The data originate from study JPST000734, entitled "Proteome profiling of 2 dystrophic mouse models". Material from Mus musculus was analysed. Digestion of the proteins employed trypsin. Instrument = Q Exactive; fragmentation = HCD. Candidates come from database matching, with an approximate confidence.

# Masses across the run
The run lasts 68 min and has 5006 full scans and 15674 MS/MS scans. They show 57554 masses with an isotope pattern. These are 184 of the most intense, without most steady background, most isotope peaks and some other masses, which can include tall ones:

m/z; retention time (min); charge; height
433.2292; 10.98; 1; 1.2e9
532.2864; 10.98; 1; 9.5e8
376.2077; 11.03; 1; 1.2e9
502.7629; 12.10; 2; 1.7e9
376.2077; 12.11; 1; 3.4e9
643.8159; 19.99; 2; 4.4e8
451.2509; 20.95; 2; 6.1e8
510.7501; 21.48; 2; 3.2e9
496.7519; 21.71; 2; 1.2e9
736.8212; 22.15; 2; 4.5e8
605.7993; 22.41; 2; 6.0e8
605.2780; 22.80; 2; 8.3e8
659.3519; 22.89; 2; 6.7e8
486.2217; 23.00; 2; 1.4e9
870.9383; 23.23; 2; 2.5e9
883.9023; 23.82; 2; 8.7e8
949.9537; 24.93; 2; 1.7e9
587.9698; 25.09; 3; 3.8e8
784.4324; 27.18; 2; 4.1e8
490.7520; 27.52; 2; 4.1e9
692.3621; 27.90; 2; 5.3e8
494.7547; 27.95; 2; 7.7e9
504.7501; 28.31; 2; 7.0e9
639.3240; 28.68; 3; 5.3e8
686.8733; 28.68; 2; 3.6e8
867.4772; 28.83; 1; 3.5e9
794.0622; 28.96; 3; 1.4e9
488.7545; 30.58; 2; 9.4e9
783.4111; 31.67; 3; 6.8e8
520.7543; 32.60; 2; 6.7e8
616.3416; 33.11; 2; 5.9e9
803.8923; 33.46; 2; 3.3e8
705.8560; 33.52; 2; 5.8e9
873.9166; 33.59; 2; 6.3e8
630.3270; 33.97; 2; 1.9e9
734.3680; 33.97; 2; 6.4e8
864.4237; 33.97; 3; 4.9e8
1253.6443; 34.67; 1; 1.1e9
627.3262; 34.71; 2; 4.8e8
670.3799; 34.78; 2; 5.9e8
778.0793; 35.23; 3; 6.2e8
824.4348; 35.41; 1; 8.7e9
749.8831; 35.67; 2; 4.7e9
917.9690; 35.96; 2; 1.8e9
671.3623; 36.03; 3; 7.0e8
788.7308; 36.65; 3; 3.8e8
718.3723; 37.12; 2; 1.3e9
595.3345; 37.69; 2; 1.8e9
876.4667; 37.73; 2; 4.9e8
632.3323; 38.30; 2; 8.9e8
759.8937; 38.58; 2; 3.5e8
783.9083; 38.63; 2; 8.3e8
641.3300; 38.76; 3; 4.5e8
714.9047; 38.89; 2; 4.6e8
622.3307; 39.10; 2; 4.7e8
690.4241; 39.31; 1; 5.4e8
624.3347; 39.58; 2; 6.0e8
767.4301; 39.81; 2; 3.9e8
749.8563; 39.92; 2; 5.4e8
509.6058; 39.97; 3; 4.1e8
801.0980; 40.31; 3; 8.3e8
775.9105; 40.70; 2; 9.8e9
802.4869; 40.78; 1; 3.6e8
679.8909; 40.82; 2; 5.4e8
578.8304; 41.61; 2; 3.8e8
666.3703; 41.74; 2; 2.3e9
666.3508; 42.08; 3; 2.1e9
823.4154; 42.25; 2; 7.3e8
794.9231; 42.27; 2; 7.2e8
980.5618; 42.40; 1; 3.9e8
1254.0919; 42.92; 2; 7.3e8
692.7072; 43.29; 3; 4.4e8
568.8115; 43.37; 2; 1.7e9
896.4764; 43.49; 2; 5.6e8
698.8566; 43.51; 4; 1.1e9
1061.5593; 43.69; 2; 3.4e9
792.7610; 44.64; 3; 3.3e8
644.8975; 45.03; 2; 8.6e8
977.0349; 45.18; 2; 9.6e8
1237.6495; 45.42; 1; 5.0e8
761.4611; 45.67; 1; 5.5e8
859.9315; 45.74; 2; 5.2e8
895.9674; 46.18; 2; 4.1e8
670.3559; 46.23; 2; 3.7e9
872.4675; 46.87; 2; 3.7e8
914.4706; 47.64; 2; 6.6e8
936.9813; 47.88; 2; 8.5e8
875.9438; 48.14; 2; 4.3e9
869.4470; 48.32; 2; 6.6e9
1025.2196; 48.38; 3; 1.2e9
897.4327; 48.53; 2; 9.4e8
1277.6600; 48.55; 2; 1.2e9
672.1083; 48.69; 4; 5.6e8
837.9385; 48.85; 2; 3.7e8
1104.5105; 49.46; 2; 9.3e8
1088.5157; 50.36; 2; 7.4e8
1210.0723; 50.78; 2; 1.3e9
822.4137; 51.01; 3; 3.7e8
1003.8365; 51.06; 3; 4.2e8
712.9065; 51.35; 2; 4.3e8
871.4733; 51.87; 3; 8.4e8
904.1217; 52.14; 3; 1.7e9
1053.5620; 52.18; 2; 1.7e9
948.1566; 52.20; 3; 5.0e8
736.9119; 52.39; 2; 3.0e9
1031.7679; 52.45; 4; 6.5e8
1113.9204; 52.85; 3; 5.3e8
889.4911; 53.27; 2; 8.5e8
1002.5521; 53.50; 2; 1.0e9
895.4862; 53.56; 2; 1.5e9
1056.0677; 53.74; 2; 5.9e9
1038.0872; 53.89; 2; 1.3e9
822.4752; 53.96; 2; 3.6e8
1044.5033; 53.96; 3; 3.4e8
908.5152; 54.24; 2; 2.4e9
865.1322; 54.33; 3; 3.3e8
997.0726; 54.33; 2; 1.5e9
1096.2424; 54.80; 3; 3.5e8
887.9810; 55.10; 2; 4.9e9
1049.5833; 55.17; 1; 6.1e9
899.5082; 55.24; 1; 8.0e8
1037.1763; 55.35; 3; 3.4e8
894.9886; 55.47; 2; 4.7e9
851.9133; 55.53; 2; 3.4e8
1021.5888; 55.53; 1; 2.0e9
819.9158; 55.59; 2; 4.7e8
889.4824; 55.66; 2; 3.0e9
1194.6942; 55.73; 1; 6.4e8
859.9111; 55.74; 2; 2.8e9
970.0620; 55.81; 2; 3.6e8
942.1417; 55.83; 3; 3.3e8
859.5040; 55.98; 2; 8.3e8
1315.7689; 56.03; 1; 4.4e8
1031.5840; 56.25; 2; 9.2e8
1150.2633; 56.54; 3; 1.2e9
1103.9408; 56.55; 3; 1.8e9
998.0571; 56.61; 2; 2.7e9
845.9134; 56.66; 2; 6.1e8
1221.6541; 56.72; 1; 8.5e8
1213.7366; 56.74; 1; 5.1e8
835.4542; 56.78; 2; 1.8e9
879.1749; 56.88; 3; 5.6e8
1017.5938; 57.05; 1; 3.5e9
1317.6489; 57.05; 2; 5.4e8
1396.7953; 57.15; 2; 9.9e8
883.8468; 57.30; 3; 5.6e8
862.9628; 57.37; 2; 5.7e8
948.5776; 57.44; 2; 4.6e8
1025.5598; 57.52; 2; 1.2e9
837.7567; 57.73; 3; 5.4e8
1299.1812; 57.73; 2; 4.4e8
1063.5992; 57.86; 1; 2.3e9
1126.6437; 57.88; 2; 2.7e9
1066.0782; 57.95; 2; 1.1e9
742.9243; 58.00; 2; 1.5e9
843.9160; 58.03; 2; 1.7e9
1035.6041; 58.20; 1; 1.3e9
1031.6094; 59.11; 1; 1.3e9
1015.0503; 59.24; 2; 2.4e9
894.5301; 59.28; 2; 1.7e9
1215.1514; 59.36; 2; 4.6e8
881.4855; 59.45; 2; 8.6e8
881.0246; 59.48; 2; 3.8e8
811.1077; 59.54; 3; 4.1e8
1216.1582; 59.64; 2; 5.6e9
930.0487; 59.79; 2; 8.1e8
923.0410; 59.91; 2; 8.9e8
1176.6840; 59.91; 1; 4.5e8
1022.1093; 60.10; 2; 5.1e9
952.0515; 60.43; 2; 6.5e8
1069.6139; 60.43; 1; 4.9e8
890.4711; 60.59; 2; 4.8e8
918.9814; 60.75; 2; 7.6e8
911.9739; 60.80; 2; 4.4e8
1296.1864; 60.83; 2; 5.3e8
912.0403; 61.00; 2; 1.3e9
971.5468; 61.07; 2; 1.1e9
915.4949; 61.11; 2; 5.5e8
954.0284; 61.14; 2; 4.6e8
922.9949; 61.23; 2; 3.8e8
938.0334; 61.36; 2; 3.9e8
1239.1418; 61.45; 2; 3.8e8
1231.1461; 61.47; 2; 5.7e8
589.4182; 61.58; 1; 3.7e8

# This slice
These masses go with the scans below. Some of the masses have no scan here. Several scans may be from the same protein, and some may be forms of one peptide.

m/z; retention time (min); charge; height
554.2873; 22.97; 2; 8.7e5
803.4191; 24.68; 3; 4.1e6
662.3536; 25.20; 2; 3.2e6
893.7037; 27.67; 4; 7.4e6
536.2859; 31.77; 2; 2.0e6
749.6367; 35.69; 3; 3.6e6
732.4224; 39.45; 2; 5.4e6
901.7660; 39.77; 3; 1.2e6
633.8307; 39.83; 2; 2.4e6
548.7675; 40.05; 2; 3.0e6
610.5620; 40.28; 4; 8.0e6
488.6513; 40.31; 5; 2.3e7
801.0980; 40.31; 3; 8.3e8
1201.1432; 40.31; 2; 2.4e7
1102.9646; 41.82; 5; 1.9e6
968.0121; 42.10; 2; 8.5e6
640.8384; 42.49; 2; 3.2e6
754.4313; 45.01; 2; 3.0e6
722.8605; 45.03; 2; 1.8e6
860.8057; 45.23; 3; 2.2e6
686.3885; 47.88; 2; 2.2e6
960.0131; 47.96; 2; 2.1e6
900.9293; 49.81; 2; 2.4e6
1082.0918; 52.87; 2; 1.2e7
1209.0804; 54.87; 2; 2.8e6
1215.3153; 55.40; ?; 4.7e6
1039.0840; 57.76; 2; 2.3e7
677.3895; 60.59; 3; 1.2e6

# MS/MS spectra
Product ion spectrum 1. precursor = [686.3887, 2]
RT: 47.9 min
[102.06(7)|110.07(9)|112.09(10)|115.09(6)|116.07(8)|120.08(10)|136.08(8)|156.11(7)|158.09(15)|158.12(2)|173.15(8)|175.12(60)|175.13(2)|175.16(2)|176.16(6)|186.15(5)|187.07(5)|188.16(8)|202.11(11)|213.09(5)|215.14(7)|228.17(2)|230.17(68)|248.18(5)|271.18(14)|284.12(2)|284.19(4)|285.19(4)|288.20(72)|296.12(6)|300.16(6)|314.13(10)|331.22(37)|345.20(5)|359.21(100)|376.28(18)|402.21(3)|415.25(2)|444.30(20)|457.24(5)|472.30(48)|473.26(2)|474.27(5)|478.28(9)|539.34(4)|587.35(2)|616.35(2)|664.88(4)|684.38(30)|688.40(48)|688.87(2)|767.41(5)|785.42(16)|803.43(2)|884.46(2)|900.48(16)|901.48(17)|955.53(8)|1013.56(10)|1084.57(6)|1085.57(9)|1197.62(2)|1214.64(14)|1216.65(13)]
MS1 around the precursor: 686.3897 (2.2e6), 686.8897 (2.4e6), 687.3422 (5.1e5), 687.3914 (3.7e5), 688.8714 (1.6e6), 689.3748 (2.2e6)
Assignments:
imm E: 102.06
imm R-NH3: 112.09
y1-NH3: 158.09
y1: 175.12
GE internal: 187.07
PD internal: 213.09
TL internal: 215.14
cleaved tag: 230.17
y2-NH3: 271.18
y2: 288.20
PDT-H2O internal: 296.12
LGE internal: 300.16
PDT internal: 314.13
a1: 331.22
b1: 359.21
a2: 444.30
y4-NH3: 457.24
b2: 472.30
y4: 474.27
y5: 587.35
b4: 684.38
y6: 688.40
b5-H2O: 767.41
b5: 785.42
y7: 803.43
y8: 900.48
y8 isotope: 901.48
b7: 955.53
y9: 1013.56
b8: 1084.57
Matches:
1. [TMT6plex]-ELPDTLGELR, firm

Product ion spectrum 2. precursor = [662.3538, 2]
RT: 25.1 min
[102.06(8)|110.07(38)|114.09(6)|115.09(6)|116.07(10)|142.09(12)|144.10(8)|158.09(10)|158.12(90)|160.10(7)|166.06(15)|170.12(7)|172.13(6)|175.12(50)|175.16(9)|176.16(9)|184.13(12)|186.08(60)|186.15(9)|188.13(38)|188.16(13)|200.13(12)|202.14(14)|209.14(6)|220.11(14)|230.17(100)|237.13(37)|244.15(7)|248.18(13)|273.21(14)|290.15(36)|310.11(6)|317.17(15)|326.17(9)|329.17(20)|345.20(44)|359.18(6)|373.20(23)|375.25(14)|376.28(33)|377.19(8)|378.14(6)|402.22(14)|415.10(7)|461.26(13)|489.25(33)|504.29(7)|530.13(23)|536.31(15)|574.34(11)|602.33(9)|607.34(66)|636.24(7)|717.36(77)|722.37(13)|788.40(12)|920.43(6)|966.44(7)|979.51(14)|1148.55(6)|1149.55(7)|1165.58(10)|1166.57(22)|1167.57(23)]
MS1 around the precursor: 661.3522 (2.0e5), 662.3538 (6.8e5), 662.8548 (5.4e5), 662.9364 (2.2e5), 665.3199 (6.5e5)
Assignments:
cleaved tag: 230.17
b1: 345.20
y1: 376.28
b2: 402.22
a3: 461.26
b3: 489.25
y2: 536.31
a4: 574.34
b4: 602.33
y3: 607.34
b5: 717.36
y4: 722.37
b6: 788.40
y7: 979.51
Matches:
1. [TMT6plex]-DGSIDAC[Carbamidomethyl]K[TMT6plex], firm

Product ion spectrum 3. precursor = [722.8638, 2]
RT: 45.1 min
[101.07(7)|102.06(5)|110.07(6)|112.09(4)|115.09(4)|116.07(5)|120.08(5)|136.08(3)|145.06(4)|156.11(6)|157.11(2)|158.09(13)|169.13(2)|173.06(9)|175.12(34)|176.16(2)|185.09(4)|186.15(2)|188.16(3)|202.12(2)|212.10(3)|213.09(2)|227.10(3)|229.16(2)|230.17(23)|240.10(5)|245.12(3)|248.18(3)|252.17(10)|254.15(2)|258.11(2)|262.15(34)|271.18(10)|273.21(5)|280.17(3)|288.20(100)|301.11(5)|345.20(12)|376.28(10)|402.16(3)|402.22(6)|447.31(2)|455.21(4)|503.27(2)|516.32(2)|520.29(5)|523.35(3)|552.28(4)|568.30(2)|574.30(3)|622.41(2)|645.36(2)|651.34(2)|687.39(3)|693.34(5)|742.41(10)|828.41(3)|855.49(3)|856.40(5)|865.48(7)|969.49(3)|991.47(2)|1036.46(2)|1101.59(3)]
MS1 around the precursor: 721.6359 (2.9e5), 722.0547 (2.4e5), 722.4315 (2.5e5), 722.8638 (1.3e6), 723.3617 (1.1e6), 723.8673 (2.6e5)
Assignments:
imm R-NH3: 112.09
imm Y: 136.08
y1-H2O: 157.11
y1-NH3: 158.09
y1: 175.12
cleaved tag: 230.17
y2-NH3: 245.12
y2: 262.15
b2: 402.22
b3: 503.27
b4: 693.34
a5: 828.41
b5: 856.40
b6: 969.49
Matches:
1. [TMT6plex]-GDTW[Trp->Kynurenin]YLVDSR, good

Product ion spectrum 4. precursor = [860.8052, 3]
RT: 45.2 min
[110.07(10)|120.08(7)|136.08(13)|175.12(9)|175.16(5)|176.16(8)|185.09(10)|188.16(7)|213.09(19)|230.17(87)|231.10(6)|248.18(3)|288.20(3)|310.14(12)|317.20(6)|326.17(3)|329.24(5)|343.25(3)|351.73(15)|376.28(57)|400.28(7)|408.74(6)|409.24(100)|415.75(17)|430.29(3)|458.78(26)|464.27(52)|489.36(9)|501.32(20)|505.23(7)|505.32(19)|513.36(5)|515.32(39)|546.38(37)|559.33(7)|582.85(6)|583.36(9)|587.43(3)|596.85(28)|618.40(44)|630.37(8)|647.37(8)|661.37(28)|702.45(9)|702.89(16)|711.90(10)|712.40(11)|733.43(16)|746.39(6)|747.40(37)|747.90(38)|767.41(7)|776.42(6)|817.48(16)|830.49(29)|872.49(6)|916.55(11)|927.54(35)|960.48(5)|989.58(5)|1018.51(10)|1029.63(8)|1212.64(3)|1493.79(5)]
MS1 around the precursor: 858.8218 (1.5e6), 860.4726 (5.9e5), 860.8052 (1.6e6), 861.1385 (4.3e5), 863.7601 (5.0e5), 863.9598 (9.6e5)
Assignments:
cleaved tag: 230.17
b1: 317.20
b2: 430.29
y2: 489.36
y3: 546.38
b3: 559.33
b4: 630.37
b6: 872.49
Matches:
1. [TMT6plex]-SLEAIEEK[TMT6plex]ESSEEN[Deamidated]GK[TMT6plex]L, tentative
2. [TMT6plex]-SLEAIEEK[TMT6plex]ESSEENGK[TMT6plex]L at M+1, speculative
Deamidation and a 13C precursor both add about 1 Da.

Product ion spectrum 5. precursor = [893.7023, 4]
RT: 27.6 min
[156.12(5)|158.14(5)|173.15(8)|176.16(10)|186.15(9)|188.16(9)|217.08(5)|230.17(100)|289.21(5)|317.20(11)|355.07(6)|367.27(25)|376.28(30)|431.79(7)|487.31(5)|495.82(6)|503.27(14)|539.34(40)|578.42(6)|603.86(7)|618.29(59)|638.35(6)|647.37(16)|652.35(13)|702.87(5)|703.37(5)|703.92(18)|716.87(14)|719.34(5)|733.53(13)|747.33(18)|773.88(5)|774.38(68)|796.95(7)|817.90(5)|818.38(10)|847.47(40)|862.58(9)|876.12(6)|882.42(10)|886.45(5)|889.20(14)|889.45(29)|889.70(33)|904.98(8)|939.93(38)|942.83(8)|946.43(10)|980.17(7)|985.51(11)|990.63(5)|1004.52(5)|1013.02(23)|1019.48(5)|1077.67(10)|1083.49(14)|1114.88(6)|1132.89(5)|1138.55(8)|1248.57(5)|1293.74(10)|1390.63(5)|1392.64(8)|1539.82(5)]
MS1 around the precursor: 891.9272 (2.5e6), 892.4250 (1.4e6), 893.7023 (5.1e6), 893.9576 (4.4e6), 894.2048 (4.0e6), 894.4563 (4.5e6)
Assignments:
SE internal: 217.08
cleaved tag: 230.17
a1: 289.21
b1: 317.20
y2++: 367.27
y1: 376.28
y3++: 431.79
y4-NH3++: 487.31
y4++: 495.82
b3: 503.27
y5++: 539.34
y6++: 603.86
b4: 618.29
y7++: 647.37
b8++: 652.35
y8++: 703.92
b9++: 716.87
a5: 719.34
y2: 733.53
b5: 747.33
b10++: 774.38
y10++: 796.95
b11++: 817.90
b6: 818.38
y11++: 847.47
y3: 862.58
y17+++: 876.12
b12++: 882.42
precursor-H2O++++: 889.20
precursor-NH3++++: 889.45
precursor-NH3++++ isotope: 889.70
y12++: 904.98
b13++: 939.93
b7: 946.43
y20+++: 985.51
y4: 990.63
y14-NH3++: 1004.52
y14++: 1013.02
y5: 1077.67
b16++: 1083.49
y7: 1293.74
Matches:
1. [TMT6plex]-SGEN[Deamidated]EAQK[TMT6plex]EDSEDTGELSESQEK[TMT6plex]K[TMT6plex], firm

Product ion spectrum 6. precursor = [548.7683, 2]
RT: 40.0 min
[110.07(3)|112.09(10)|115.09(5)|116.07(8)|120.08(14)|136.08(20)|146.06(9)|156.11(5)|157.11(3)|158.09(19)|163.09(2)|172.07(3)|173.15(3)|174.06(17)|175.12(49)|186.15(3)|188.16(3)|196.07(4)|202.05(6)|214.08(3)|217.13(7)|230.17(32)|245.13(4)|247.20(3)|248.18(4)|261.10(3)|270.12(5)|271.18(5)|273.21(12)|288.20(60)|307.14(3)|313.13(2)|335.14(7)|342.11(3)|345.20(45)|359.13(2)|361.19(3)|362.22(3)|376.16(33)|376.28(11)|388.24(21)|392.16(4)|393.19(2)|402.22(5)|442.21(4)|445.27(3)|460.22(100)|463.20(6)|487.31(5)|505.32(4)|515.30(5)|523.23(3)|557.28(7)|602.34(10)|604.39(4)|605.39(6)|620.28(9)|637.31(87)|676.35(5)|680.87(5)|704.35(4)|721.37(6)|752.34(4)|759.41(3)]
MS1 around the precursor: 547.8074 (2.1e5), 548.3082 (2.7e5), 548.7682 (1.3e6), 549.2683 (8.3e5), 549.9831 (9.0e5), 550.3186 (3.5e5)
Assignments:
imm R-NH3: 112.09
y1-H2O: 157.11
y1-NH3: 158.09
y1: 175.12
cleaved tag: 230.17
y2-NH3: 271.18
y2: 288.20
b1: 345.20
b2-H2O: 442.21
b2: 460.22
PVD[Cation:K]L internal: 463.20
y4-NH3: 523.23
b3: 557.28
y5-NH3: 620.28
y5: 637.31
y6: 752.34
Matches:
1. [TMT6plex]-DDPVDLR plus a potassium ion in place of a proton (+37.956 Da), site not determined, good

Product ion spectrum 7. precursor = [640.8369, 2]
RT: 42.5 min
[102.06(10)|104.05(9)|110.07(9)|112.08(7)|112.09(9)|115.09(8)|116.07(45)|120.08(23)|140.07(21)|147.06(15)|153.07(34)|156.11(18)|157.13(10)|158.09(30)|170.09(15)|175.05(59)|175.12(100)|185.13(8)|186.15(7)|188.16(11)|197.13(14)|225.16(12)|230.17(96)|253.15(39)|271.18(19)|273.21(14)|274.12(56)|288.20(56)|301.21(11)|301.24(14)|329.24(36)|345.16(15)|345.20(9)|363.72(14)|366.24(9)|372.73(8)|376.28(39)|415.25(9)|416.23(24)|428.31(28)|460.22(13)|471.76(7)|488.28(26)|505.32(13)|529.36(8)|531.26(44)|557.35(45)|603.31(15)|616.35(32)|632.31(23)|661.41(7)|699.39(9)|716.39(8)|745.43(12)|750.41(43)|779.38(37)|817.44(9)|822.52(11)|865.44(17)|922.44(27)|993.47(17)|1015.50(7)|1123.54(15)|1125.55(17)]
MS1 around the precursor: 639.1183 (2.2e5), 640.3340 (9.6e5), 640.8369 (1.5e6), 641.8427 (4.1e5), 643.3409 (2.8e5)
Assignments:
imm R-NH3: 112.09
imm F: 120.08
y1-NH3: 158.09
y1: 175.12
cleaved tag: 230.17
y2-NH3: 271.18
a1: 273.21
y2: 288.20
b1: 301.21
b2: 416.23
b3: 531.26
b4: 632.31
y6: 750.41
b5: 779.38
y7: 865.44
b6: 922.44
b7: 993.47
Matches:
1. [TMT6plex]-ADDTFE[Methyl]ALR, good

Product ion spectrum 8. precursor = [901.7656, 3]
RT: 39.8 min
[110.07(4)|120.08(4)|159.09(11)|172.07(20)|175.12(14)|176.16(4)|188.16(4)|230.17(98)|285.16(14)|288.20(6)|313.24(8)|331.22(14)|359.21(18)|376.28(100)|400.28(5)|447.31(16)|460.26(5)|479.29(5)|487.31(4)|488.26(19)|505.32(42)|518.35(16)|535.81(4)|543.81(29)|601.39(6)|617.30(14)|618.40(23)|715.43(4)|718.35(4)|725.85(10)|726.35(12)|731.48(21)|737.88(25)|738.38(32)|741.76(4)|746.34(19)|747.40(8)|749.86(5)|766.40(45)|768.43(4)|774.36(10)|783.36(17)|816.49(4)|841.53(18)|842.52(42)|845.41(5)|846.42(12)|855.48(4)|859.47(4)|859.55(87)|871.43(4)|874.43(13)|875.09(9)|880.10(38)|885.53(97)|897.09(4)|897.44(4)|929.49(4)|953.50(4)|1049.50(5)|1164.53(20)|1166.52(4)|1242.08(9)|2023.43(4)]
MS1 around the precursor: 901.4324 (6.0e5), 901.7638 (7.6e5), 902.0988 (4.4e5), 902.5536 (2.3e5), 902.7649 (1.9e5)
Assignments:
imm F: 120.08
imm W: 159.09
cleaved tag: 230.17
a1: 331.22
b1: 359.21
y1: 376.28
y2: 447.31
a2: 460.26
b2: 488.26
y3: 518.35
y4-CH4SO: 601.39
b3: 617.30
y5-CH4SO: 715.43
a4: 718.35
b4: 746.34
b5: 845.41
b5 isotope: 846.42
precursor-CH4SO+++: 880.10
b7: 1049.50
b8: 1164.53
Matches:
1. [TMT6plex]-EEEEVGFDWSDRNTNM[Oxidation]AAK[TMT6plex] at M+1, good
2. [TMT6plex]-EEEEVGFDW[Oxidation]SDRNTNMAAK[TMT6plex] at M+1, speculative
The site of the modification is ambiguous.

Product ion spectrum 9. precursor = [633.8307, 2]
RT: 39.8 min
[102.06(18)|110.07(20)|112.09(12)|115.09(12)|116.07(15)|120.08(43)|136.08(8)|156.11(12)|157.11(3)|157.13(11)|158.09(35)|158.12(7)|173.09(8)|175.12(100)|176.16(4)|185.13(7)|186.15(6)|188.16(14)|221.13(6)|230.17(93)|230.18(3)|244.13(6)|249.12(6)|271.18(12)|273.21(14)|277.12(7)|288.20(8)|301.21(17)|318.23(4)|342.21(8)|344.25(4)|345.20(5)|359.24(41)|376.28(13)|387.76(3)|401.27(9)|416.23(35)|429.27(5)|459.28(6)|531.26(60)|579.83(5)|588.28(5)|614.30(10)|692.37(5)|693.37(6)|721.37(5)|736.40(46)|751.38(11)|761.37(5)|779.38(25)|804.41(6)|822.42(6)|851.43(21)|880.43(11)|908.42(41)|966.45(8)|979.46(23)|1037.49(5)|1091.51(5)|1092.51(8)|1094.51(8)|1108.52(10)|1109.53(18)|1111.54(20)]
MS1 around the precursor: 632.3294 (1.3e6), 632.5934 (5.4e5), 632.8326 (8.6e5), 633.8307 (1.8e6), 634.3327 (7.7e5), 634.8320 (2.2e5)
Relative to scan 7, this peptide measures about 14.01 Da lighter. Shared peaks include that scan's b1, b2, b3, b5, y1 and y2. Moved by the same mass: that scan's b6 to 908.42, b7 to 979.46, y6 to 736.40, y7 to 851.43.
Assignments:
imm E: 102.06
imm R-NH3: 112.09
imm F: 120.08
y1-H2O: 157.11
AL-CO internal: 157.13
y1-NH3: 158.09
y1: 175.12
AL internal: 185.13
TF-CO internal: 221.13
cleaved tag: 230.17
TF internal: 249.12
y2-NH3: 271.18
a1: 273.21
FE internal: 277.12
y2: 288.20
b1: 301.21
y3-NH3: 342.21
y3: 359.24
b2: 416.23
b3: 531.26
b4-H2O: 614.30
y6: 736.40
a5: 751.38
b5-H2O: 761.37
b5: 779.38
y7: 851.43
a6: 880.43
b6: 908.42
y8: 966.45
b7: 979.46
Matches:
1. [TMT6plex]-ADDTFEALR, firm

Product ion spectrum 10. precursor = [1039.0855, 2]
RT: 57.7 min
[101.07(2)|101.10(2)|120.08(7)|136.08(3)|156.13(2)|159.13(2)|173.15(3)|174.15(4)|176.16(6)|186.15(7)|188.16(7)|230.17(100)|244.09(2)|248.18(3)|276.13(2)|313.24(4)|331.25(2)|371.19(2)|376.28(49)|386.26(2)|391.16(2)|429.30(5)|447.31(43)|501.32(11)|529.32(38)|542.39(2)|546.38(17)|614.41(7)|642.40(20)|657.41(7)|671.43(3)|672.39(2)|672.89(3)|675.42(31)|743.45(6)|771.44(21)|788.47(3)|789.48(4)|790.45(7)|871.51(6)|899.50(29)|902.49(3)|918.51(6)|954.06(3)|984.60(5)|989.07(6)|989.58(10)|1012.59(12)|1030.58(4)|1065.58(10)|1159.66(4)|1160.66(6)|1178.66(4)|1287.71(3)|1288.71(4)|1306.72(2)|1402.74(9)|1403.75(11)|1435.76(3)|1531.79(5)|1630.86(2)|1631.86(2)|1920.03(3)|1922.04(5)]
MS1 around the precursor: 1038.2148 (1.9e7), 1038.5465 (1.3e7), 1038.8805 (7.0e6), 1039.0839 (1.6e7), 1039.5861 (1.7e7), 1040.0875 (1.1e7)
Assignments:
imm Q: 101.07
imm F: 120.08
cleaved tag: 230.17
QD internal: 244.09
FQ internal: 276.13
LEQ internal: 371.19
y1: 376.28
FQD internal: 391.16
y2-H2O: 429.30
y2: 447.31
a2: 501.32
b2: 529.32
y3: 546.38
a3: 614.41
b3: 642.40
y4-H2O: 657.41
y4: 675.42
a4: 743.45
b4: 771.44
y5: 790.45
a5: 871.51
b5: 899.50
y6: 918.51
a6: 984.60
b6: 1012.59
precursor-NH3++: 1030.58
y7: 1065.58
b7: 1159.66
y8-H2O: 1160.66
y8: 1178.66
b8: 1287.71
y9-H2O: 1288.71
y9: 1306.72
b9: 1402.74
b9 isotope: 1403.75
y10: 1435.76
b10: 1531.79
b11: 1630.86
b11 isotope: 1631.86
Matches:
1. [TMT6plex]-AK[Succinyl]LEQLFQDEVAK[TMT6plex], good

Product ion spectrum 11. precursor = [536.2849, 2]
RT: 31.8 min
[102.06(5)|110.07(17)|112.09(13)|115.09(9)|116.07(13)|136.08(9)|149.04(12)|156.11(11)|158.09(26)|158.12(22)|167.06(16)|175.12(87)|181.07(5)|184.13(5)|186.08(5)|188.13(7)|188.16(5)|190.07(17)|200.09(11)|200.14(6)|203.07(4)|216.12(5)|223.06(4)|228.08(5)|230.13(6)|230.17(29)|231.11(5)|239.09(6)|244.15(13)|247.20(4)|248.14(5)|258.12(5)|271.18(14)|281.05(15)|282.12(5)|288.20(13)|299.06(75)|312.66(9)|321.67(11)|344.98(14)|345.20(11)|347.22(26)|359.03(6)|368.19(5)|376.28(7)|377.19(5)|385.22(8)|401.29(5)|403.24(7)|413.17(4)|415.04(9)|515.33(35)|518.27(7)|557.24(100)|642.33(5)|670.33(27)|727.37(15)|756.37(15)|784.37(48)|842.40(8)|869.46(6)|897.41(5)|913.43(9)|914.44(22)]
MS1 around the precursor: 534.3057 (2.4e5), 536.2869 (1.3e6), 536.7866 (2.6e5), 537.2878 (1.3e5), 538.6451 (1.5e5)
Assignments:
imm R-NH3: 112.09
y1-NH3: 158.09
y1: 175.12
cleaved tag: 230.17
y2-NH3: 271.18
y2: 288.20
b1: 345.20
y3-NH3: 385.22
y4: 515.33
b3: 557.24
a4: 642.33
b4: 670.33
y6: 727.37
a5: 756.37
b5: 784.37
Matches:
1. [TMT6plex]-DDD[Dehydrated]LNLR, tentative
2. [TMT6plex]-DD[Dehydrated]DLNLR, tentative
The site of the modification is ambiguous.

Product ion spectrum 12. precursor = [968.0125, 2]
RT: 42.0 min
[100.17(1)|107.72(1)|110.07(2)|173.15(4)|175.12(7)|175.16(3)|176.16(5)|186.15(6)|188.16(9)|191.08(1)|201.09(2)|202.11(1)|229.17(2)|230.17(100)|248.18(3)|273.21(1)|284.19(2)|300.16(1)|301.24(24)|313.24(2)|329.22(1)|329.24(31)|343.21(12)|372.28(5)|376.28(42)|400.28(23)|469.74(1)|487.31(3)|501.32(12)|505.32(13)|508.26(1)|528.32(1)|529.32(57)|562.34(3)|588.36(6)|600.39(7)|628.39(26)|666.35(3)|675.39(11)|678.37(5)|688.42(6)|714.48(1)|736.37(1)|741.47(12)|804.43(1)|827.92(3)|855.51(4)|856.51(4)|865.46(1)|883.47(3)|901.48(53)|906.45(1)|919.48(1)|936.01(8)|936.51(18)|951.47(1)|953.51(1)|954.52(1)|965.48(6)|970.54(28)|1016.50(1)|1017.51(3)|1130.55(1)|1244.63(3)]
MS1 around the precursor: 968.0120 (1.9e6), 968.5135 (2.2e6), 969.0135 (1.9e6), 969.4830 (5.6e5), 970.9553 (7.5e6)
Assignments:
AE internal: 201.09
cleaved tag: 230.17
AEV internal: 300.16
a1: 301.24
b1: 329.24
a2: 372.28
y1: 376.28
b2: 400.28
y2-H2O: 487.31
a3: 501.32
y2: 505.32
b3: 529.32
y3-CH4SO: 588.36
a4: 600.39
b4: 628.39
y4-CH4SO: 675.39
b5: 741.47
y5-CH4SO: 804.43
b6: 855.51
b6 isotope: 856.51
y6-CH4SO: 901.48
precursor-CH4SO++: 936.01
precursor-CH4SO++ isotope: 936.51
b7-NH3: 953.51
b7-NH3 isotope: 954.52
y6: 965.48
b7: 970.54
y8-CH4SO: 1130.55
Matches:
1. [TMT6plex]-VAEVLNDPESM[Oxidation]EK[TMT6plex], firm

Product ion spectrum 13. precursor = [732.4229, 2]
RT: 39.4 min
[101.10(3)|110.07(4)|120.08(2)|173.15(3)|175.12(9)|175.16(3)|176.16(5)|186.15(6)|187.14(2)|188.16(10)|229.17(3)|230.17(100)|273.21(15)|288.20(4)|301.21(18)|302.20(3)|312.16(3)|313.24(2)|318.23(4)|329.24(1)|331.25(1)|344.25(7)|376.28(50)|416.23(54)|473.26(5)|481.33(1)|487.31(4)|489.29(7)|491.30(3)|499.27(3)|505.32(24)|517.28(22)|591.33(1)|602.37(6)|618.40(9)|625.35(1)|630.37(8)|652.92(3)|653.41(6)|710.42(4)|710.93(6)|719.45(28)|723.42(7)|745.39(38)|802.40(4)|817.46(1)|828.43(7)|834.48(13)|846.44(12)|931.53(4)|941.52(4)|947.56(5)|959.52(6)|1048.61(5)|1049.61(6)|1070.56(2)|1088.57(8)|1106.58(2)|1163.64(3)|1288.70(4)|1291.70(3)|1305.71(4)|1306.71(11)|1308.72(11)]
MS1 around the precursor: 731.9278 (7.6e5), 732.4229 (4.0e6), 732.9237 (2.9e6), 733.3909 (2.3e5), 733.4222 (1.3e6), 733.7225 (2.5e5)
Assignments:
cleaved tag: 230.17
a1: 273.21
b1: 301.21
y1: 376.28
b2: 416.23
y2-H2O: 487.31
a3: 489.29
b3-H2O: 499.27
y2: 505.32
b3: 517.28
a4: 602.37
y3: 618.40
b4: 630.37
y4: 719.45
precursor-H2O++: 723.42
b5: 745.39
y5-NH3: 817.46
b6-H2O: 828.43
y5: 834.48
b6: 846.44
a7: 931.53
b7-H2O: 941.52
y6: 947.56
b7: 959.52
y7: 1048.61
y7 isotope: 1049.61
b8-H2O: 1070.56
b8: 1088.57
y8: 1163.64
Matches:
1. [TMT6plex]-ADTIDTIEK[TMT6plex], firm

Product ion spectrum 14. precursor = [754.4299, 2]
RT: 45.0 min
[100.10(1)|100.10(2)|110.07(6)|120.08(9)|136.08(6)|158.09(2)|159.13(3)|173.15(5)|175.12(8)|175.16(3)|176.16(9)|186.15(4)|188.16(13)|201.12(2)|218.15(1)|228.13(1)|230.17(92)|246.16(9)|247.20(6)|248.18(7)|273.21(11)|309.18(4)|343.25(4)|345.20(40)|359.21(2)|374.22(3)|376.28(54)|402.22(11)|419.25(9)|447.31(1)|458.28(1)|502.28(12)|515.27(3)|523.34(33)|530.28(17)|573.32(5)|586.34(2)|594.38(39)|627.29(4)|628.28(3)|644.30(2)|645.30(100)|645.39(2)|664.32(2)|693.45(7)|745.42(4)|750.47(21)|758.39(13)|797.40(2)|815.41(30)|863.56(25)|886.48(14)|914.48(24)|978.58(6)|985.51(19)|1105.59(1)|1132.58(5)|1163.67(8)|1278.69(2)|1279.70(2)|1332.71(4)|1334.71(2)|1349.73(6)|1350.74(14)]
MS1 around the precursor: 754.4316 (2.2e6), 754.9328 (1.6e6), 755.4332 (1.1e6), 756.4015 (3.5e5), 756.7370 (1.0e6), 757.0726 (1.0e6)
Assignments:
imm F: 120.08
GVA internal: 228.13
cleaved tag: 230.17
b1: 345.20
a2: 374.22
y1: 376.28
b2: 402.22
a3: 502.28
y2: 523.34
b3: 530.28
y3: 594.38
b4-H2O: 627.29
b4-NH3: 628.28
b4: 645.30
y4: 693.45
precursor-H2O++: 745.42
y5: 750.47
b5: 758.39
b6-H2O: 797.40
b6: 815.41
y6: 863.56
a7: 886.48
b7: 914.48
y7: 978.58
b8: 985.51
b9: 1132.58
y9: 1163.67
Matches:
1. [TMT6plex]-N[Deamidated]GQDLGVAFK[TMT6plex], firm

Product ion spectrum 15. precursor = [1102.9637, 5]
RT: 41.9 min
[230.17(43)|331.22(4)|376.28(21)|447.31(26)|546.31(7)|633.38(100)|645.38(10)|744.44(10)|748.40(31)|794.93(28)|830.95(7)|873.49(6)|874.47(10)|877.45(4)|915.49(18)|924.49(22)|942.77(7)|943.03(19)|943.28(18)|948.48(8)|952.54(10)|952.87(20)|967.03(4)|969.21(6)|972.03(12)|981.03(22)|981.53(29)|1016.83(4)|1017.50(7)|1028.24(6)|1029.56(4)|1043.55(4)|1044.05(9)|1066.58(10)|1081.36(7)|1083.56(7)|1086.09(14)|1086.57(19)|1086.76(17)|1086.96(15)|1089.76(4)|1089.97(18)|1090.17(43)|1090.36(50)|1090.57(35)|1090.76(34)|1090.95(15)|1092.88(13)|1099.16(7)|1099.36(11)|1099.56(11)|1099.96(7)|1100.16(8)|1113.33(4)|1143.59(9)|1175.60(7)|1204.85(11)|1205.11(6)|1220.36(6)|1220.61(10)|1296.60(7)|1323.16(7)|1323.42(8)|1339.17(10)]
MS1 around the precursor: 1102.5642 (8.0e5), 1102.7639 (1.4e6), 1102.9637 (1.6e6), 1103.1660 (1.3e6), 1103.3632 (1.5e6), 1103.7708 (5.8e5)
Assignments:
cleaved tag: 230.17
b1: 331.22
y1: 376.28
y2: 447.31
b3: 546.31
y4: 633.38
b4: 645.38
b5: 744.44
y5: 748.40
b10++: 794.93
b6: 873.49
y6: 877.45
b13-H2O++: 915.49
b13++: 924.49
y7: 948.48
b20+++: 952.54
b20+++ isotope: 952.87
b14-H2O++: 972.03
b14++: 981.03
b14++ isotope: 981.53
b15++: 1029.56
precursor-CH4SO^5: 1089.76
precursor-CH4SO^5 isotope: 1089.97
precursor-CH4SO^5 2nd isotope: 1090.17
precursor-CH4SO^5 3rd isotope: 1090.36
precursor-NH3^5: 1099.16
precursor-NH3^5 isotope: 1099.36
precursor-NH3^5 2nd isotope: 1099.56
Matches:
1. [TMT6plex]-TTNVVEENK[TMT6plex]DASTIPIPETK[TMT6plex]PEDVK[TMT6plex]DEC[Carbamidomethyl]NM[Oxidation]ENAEN[Deamidated]GEAK[TMT6plex] at M+2, good

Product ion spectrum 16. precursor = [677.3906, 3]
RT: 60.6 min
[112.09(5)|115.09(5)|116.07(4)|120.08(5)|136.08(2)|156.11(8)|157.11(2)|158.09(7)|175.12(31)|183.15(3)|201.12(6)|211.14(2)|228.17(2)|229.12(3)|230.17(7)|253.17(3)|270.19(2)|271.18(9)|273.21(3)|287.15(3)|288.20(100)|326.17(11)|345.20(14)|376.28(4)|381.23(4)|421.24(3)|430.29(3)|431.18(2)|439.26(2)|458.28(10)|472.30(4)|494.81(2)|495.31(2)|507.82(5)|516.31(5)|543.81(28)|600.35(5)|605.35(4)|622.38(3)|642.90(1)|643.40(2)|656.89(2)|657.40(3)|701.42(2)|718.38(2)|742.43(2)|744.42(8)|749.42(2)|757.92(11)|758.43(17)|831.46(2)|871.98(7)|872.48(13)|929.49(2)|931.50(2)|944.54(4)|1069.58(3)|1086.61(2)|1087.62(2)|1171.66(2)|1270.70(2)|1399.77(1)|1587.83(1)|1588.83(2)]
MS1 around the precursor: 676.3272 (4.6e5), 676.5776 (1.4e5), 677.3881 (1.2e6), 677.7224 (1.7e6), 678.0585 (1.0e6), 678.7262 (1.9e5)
Assignments:
imm R-NH3: 112.09
imm F: 120.08
y1-H2O: 157.11
y1-NH3: 158.09
y1: 175.12
PL-CO internal: 183.15
LS internal: 201.12
PL internal: 211.14
LD internal: 229.12
cleaved tag: 230.17
y2-H2O: 270.19
y2-NH3: 271.18
y2: 288.20
PLD internal: 326.17
b1: 345.20
b4++: 381.23
b5-NH3++: 421.24
a2: 430.29
SDLD internal: 431.18
PLDI internal: 439.26
b2: 458.28
y4: 516.31
b7++: 543.81
b8++: 600.35
b3: 605.35
b9++: 656.89
b9++ isotope: 657.40
y6: 718.38
b4-NH3: 744.42
b11++: 757.92
b11++ isotope: 758.43
y7: 831.46
b13++: 871.98
b13++ isotope: 872.48
y8: 944.54
b7-NH3: 1069.58
b7: 1086.61
b7 isotope: 1087.62
Matches:
1. [TMT6plex]-DIFRPLDILSDLDLR, firm

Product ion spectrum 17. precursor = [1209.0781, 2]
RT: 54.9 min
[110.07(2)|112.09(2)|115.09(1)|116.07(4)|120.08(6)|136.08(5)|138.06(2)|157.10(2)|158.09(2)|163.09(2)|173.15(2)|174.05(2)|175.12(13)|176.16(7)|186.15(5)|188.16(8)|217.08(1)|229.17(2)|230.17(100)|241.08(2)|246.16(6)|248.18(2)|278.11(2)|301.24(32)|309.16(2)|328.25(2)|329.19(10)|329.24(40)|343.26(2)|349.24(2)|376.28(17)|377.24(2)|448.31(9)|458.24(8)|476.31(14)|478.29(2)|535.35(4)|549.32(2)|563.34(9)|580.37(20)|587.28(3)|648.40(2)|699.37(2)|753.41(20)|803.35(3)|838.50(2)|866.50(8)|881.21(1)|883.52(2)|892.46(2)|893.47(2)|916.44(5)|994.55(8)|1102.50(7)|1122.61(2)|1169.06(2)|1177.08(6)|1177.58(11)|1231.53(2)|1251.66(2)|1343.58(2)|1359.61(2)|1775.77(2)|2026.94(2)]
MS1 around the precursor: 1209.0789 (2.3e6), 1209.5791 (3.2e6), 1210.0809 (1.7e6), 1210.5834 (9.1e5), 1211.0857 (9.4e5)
Assignments:
imm R-NH3: 112.09
imm F: 120.08
y1-NH3: 158.09
y1: 175.12
cleaved tag: 230.17
y2: 246.16
a1: 301.24
y3-CH4SO: 329.19
b1: 329.24
a2: 448.31
y4-CH4SO: 458.24
b2: 476.31
a3: 535.35
b3: 563.34
y5-CH4SO: 587.28
b4: 753.41
y7-CH4SO: 803.35
a5: 838.50
b5: 866.50
y8-CH4SO: 916.44
b6: 994.55
y10-CH4SO: 1102.50
b7: 1122.61
precursor-CH4SO++: 1177.08
precursor-CH4SO++ isotope: 1177.58
b8: 1251.66
y12-CH4SO: 1359.61
Matches:
1. [TMT6plex]-VFSW[Trp->Kynurenin]LQQEGELSEEEM[Oxidation]AR, good

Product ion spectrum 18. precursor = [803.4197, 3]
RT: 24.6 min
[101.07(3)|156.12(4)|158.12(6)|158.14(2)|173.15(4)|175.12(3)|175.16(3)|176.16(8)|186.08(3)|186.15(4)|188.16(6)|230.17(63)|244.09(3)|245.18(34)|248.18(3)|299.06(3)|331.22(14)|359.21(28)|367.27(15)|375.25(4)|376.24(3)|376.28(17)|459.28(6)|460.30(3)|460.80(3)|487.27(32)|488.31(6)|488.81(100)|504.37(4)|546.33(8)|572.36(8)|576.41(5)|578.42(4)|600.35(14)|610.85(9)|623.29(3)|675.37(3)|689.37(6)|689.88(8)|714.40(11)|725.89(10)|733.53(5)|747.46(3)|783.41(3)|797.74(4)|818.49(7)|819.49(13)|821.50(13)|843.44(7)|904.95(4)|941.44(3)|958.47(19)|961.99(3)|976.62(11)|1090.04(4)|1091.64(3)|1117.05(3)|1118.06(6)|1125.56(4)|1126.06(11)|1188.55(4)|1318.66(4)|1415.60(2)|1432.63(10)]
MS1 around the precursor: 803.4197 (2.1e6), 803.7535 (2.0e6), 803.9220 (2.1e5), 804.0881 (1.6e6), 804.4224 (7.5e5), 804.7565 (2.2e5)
Assignments:
imm Q: 101.07
cleaved tag: 230.17
NE internal: 244.09
a1: 331.22
b1: 359.21
y2++: 367.27
y1: 376.28
a2: 459.28
y4++: 460.30
y4++ isotope: 460.80
b2: 487.27
y5++: 488.81
y6++: 546.33
a3: 572.36
b3: 600.35
y7++: 610.85
y8++: 675.37
b4: 714.40
y9++: 725.89
y2: 733.53
y10++: 783.41
precursor-NH3+++: 797.74
b5: 843.44
y12++: 904.95
b6-NH3: 941.44
b6: 958.47
y5: 976.62
y6: 1091.64
b8: 1188.55
b10-NH3: 1415.60
b10: 1432.63
Matches:
1. [TMT6plex]-EQINEDTEEDGGEK[TMT6plex]K[TMT6plex], firm

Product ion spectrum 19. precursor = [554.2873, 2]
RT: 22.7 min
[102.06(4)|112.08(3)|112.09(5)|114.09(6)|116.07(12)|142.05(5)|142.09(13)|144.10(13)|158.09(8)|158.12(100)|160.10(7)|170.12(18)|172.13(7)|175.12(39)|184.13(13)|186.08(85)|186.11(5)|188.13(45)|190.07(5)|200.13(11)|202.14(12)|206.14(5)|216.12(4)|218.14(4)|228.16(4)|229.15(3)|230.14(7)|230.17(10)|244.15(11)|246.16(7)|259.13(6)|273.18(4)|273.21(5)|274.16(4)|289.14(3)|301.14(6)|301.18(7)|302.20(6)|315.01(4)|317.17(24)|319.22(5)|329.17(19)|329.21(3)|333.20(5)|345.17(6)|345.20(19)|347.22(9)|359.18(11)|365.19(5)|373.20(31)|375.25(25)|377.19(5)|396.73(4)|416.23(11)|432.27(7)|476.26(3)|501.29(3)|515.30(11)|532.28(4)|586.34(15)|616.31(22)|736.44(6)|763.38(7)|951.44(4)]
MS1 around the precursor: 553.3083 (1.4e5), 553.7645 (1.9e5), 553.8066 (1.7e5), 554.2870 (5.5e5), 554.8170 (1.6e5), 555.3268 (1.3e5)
Assignments:
imm R-NH3: 112.09
y1-NH3: 158.09
y1: 175.12
cleaved tag: 230.17
b1: 345.20
b2: 416.23
b3: 515.30
b4: 586.34
y7: 763.38
Matches:
1. [TMT6plex]-DAVAMTDR, good

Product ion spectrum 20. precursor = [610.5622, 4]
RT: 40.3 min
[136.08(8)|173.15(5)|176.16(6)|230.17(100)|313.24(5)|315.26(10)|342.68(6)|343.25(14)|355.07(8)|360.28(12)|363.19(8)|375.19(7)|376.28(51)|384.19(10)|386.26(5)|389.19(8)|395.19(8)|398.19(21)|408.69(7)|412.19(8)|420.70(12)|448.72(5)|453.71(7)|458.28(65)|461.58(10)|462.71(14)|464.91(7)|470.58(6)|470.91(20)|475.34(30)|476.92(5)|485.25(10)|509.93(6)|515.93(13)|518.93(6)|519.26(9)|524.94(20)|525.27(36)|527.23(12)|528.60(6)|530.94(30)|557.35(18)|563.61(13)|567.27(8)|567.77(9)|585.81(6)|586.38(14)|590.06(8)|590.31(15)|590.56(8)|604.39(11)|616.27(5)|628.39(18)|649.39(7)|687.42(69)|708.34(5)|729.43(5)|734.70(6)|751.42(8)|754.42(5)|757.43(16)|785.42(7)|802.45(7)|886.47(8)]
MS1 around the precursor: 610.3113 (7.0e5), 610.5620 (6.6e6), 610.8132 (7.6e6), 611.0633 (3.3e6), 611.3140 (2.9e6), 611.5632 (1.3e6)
Assignments:
imm Y: 136.08
cleaved tag: 230.17
a1: 315.26
b1: 343.25
y4-CH4SO++: 363.19
y1: 376.28
y4++: 395.19
b2: 458.28
y2: 475.34
b3: 557.35
b4: 628.39
a5: 729.43
b5: 757.43
b6: 886.47
Matches:
1. [TMT6plex]-IDVAEEEK[TMT6plex]YDM[Oxidation]EVK[TMT6plex] and a calcium ion in place of two protons (+37.947 Da), position not fixed by the fragments, good

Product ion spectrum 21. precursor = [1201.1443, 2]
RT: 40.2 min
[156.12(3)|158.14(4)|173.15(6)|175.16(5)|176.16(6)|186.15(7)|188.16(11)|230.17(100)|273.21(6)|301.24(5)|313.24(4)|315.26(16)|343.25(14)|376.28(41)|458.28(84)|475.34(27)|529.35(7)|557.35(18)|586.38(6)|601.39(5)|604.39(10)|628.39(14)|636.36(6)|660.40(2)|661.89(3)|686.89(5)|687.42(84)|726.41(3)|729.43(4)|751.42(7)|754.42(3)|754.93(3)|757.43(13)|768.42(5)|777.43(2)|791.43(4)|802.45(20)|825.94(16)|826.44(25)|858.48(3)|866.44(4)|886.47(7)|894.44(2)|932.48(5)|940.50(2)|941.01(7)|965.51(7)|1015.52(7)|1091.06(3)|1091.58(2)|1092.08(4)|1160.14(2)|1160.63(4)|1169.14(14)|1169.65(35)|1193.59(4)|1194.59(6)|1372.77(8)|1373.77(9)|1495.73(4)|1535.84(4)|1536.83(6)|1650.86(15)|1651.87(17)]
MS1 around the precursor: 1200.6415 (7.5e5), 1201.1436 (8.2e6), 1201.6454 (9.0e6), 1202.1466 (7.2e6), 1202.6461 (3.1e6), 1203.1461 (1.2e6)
Against scan 20, this peptide measures about 37.95 Da lighter. Recurring here: scan 20's b1, b2, b3, b4, b5, b6, y1 and y2.
Assignments:
cleaved tag: 230.17
a1: 315.26
b1: 343.25
y1: 376.28
b2: 458.28
y2: 475.34
a3: 529.35
b3: 557.35
y3-H2O: 586.38
y3: 604.39
b4: 628.39
K[TMT6plex]YD internal: 636.36
b8++: 686.89
y4-CH4SO: 687.42
a5: 729.43
y4: 751.42
b5: 757.43
b9++: 768.42
y5-CH4SO: 802.45
b10++: 825.94
b10++ isotope: 826.44
a6: 858.48
y5: 866.44
b6: 886.47
y6-CH4SO: 965.51
b7: 1015.52
precursor-CH4SO++: 1169.14
precursor-CH4SO++ isotope: 1169.65
b8: 1372.77
b8 isotope: 1373.77
b9: 1535.84
b9 isotope: 1536.83
b10: 1650.86
b10 isotope: 1651.87
Matches:
1. [TMT6plex]-IDVAEEEK[TMT6plex]YDM[Oxidation]EVK[TMT6plex], firm

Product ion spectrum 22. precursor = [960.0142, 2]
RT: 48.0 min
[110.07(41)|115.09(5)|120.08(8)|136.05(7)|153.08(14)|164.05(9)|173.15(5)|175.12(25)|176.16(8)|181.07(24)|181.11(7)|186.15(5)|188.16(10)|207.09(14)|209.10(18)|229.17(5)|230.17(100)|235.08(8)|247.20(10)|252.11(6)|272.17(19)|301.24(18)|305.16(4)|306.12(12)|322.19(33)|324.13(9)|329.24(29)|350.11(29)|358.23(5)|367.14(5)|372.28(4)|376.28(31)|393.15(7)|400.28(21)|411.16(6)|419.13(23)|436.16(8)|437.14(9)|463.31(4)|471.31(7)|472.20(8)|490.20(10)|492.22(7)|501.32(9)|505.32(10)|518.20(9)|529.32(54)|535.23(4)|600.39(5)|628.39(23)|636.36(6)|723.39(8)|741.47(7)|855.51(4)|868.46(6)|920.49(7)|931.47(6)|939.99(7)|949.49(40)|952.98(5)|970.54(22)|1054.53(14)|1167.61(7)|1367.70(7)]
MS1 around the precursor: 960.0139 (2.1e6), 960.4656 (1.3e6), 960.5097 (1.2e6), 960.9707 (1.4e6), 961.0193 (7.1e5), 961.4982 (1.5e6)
Relative to scan 12, the neutral mass is about 16.00 Da lighter. The peaks in common include scan 12's b2, b3, b4, b5, b6, b7, y1 and y2. Shifted by that mass: that scan's y6 to 949.49.
Assignments:
cleaved tag: 230.17
a1: 301.24
b1: 329.24
a2: 372.28
y1: 376.28
b2: 400.28
a3: 501.32
y2: 505.32
b3: 529.32
a4: 600.39
b4: 628.39
y3: 636.36
y4: 723.39
b5: 741.47
b6: 855.51
y6-H2O: 931.47
y6: 949.49
b7: 970.54
Matches:
1. [TMT6plex]-VAEVLNDPESMEK[TMT6plex], firm

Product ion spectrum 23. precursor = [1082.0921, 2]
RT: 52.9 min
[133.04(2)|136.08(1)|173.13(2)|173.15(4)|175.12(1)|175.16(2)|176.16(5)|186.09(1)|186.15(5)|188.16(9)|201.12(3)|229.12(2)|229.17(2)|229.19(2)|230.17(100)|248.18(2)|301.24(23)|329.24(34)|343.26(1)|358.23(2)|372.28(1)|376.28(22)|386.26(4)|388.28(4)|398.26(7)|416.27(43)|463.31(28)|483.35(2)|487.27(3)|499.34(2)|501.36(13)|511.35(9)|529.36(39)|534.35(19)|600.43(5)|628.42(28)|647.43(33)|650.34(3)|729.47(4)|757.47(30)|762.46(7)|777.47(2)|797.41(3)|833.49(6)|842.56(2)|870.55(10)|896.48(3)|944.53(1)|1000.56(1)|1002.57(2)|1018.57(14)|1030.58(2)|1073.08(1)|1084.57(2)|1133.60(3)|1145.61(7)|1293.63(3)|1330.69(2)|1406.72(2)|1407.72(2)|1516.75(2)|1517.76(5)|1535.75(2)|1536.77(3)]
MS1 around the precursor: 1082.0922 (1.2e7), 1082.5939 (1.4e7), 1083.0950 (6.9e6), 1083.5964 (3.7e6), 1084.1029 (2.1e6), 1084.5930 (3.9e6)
Assignments:
imm C(cam): 133.04
SL-CO internal: 173.13
GQ internal: 186.09
SL internal: 201.12
VE internal: 229.12
cleaved tag: 230.17
a1: 301.24
b1: 329.24
y1: 376.28
a2: 388.28
b2-H2O: 398.26
b2: 416.27
y2: 463.31
a3: 501.36
b3-H2O: 511.35
b3: 529.36
y3: 534.35
a4: 600.43
b4: 628.42
y4: 647.43
a5: 729.47
b5: 757.47
y5: 762.46
y6: 833.49
a6: 842.56
b6: 870.55
y7-NH3: 944.53
y8-H2O: 1000.56
y8: 1018.57
b7: 1030.58
precursor-H2O++: 1073.08
y9: 1133.60
b8: 1145.61
y10: 1293.63
b10: 1330.69
y11: 1406.72
y11 isotope: 1407.72
b12: 1516.75
y12-H2O: 1517.76
y12: 1535.75
y12 isotope: 1536.77
Matches:
1. [TMT6plex]-VSLVELC[Carbamidomethyl]DGQADLASK[TMT6plex], firm

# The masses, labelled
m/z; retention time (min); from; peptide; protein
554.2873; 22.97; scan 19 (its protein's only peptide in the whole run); [TMT6plex]-DAVAMTDR; Fsd2 (rests on one peptide)
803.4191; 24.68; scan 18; [TMT6plex]-EQINEDTEEDGGEK[TMT6plex]K[TMT6plex]; Hmgn5
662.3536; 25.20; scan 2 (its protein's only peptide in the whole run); [TMT6plex]-DGSIDAC[Carbamidomethyl]K[TMT6plex]; Cfi (rests on one peptide)
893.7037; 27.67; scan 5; [TMT6plex]-SGEN[Deamidated]EAQK[TMT6plex]EDSEDTGELSESQEK[TMT6plex]K[TMT6plex]; Sh3bgr
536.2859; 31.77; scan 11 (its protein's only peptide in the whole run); [TMT6plex]-DDD[Dehydrated]LNLR (site uncertain); Col6a2 (rests on one peptide)
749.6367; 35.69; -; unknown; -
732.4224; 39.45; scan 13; [TMT6plex]-ADTIDTIEK[TMT6plex]; Usp15
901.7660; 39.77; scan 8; [TMT6plex]-EEEEVGFDWSDRNTNM[Oxidation]AAK[TMT6plex] at M+1 (site uncertain); Plec
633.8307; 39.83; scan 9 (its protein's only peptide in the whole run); [TMT6plex]-ADDTFEALR; Elob (rests on one peptide)
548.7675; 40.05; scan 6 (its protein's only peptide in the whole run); [TMT6plex]-DDPVDLR with a potassium ion in place of a proton (+37.956 Da); the site is not settled; Thrap3 (rests on one peptide)
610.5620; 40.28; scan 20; [TMT6plex]-IDVAEEEK[TMT6plex]YDM[Oxidation]EVK[TMT6plex], carrying a calcium ion in place of two protons (+37.947 Da) at an undetermined site; Tnni2
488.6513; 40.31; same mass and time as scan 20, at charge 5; [TMT6plex]-IDVAEEEK[TMT6plex]YDM[Oxidation]EVK[TMT6plex] + a calcium ion in place of two protons (+37.947 Da) (site open); Tnni2
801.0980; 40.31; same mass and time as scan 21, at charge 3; [TMT6plex]-IDVAEEEK[TMT6plex]YDM[Oxidation]EVK[TMT6plex]; Tnni2
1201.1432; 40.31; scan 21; [TMT6plex]-IDVAEEEK[TMT6plex]YDM[Oxidation]EVK[TMT6plex]; Tnni2
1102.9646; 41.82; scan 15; [TMT6plex]-TTNVVEENK[TMT6plex]DASTIPIPETK[TMT6plex]PEDVK[TMT6plex]DEC[Carbamidomethyl]NM[Oxidation]ENAEN[Deamidated]GEAK[TMT6plex] at M+2; Hmgn5
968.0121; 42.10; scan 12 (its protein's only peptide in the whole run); [TMT6plex]-VAEVLNDPESM[Oxidation]EK[TMT6plex]; Klc1 (rests on one peptide)
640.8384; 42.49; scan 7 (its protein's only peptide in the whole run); [TMT6plex]-ADDTFE[Methyl]ALR; Elob (rests on one peptide)
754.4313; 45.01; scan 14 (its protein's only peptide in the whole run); [TMT6plex]-N[Deamidated]GQDLGVAFK[TMT6plex]; Hnrnpu (rests on one peptide)
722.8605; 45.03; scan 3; [TMT6plex]-GDTW[Trp->Kynurenin]YLVDSR; Usp15
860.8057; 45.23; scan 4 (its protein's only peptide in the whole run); [TMT6plex]-SLEAIEEK[TMT6plex]ESSEEN[Deamidated]GK[TMT6plex]L (only a guess); Plcl1, if the peptide is right (rests on one peptide)
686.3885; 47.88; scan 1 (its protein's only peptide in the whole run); [TMT6plex]-ELPDTLGELR; Lrsam1 (rests on one peptide)
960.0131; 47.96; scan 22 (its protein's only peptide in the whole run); [TMT6plex]-VAEVLNDPESMEK[TMT6plex]; Klc1 (rests on one peptide)
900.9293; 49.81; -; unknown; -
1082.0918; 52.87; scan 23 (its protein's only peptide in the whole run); [TMT6plex]-VSLVELC[Carbamidomethyl]DGQADLASK[TMT6plex]; Fam120c (rests on one peptide)
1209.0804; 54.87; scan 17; [TMT6plex]-VFSW[Trp->Kynurenin]LQQEGELSEEEM[Oxidation]AR; Gart
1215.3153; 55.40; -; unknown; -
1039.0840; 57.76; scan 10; [TMT6plex]-AK[Succinyl]LEQLFQDEVAK[TMT6plex]; Plec
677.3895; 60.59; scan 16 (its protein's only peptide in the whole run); [TMT6plex]-DIFRPLDILSDLDLR; Lgi3 (rests on one peptide)

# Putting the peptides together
- Scans 3 and 13: 2 peptides of Ubiquitin carboxyl-terminal hydrolase 15 (Usp15, Q8R5H1). These scans cover residues 27-36 and 155-163 of its 981 residues.
- Scans 8 and 10: 2 peptides of Plectin (Plec, Q9QXS1). These scans cover residues 781-799 and 2659-2671 of its 4691 residues.
- Scans 15 and 18: 2 peptides of High mobility group nucleosome-binding domain-containing protein 5 (Hmgn5, Q9JL35). These scans cover residues 45-83 and 99-113 of its 406 residues.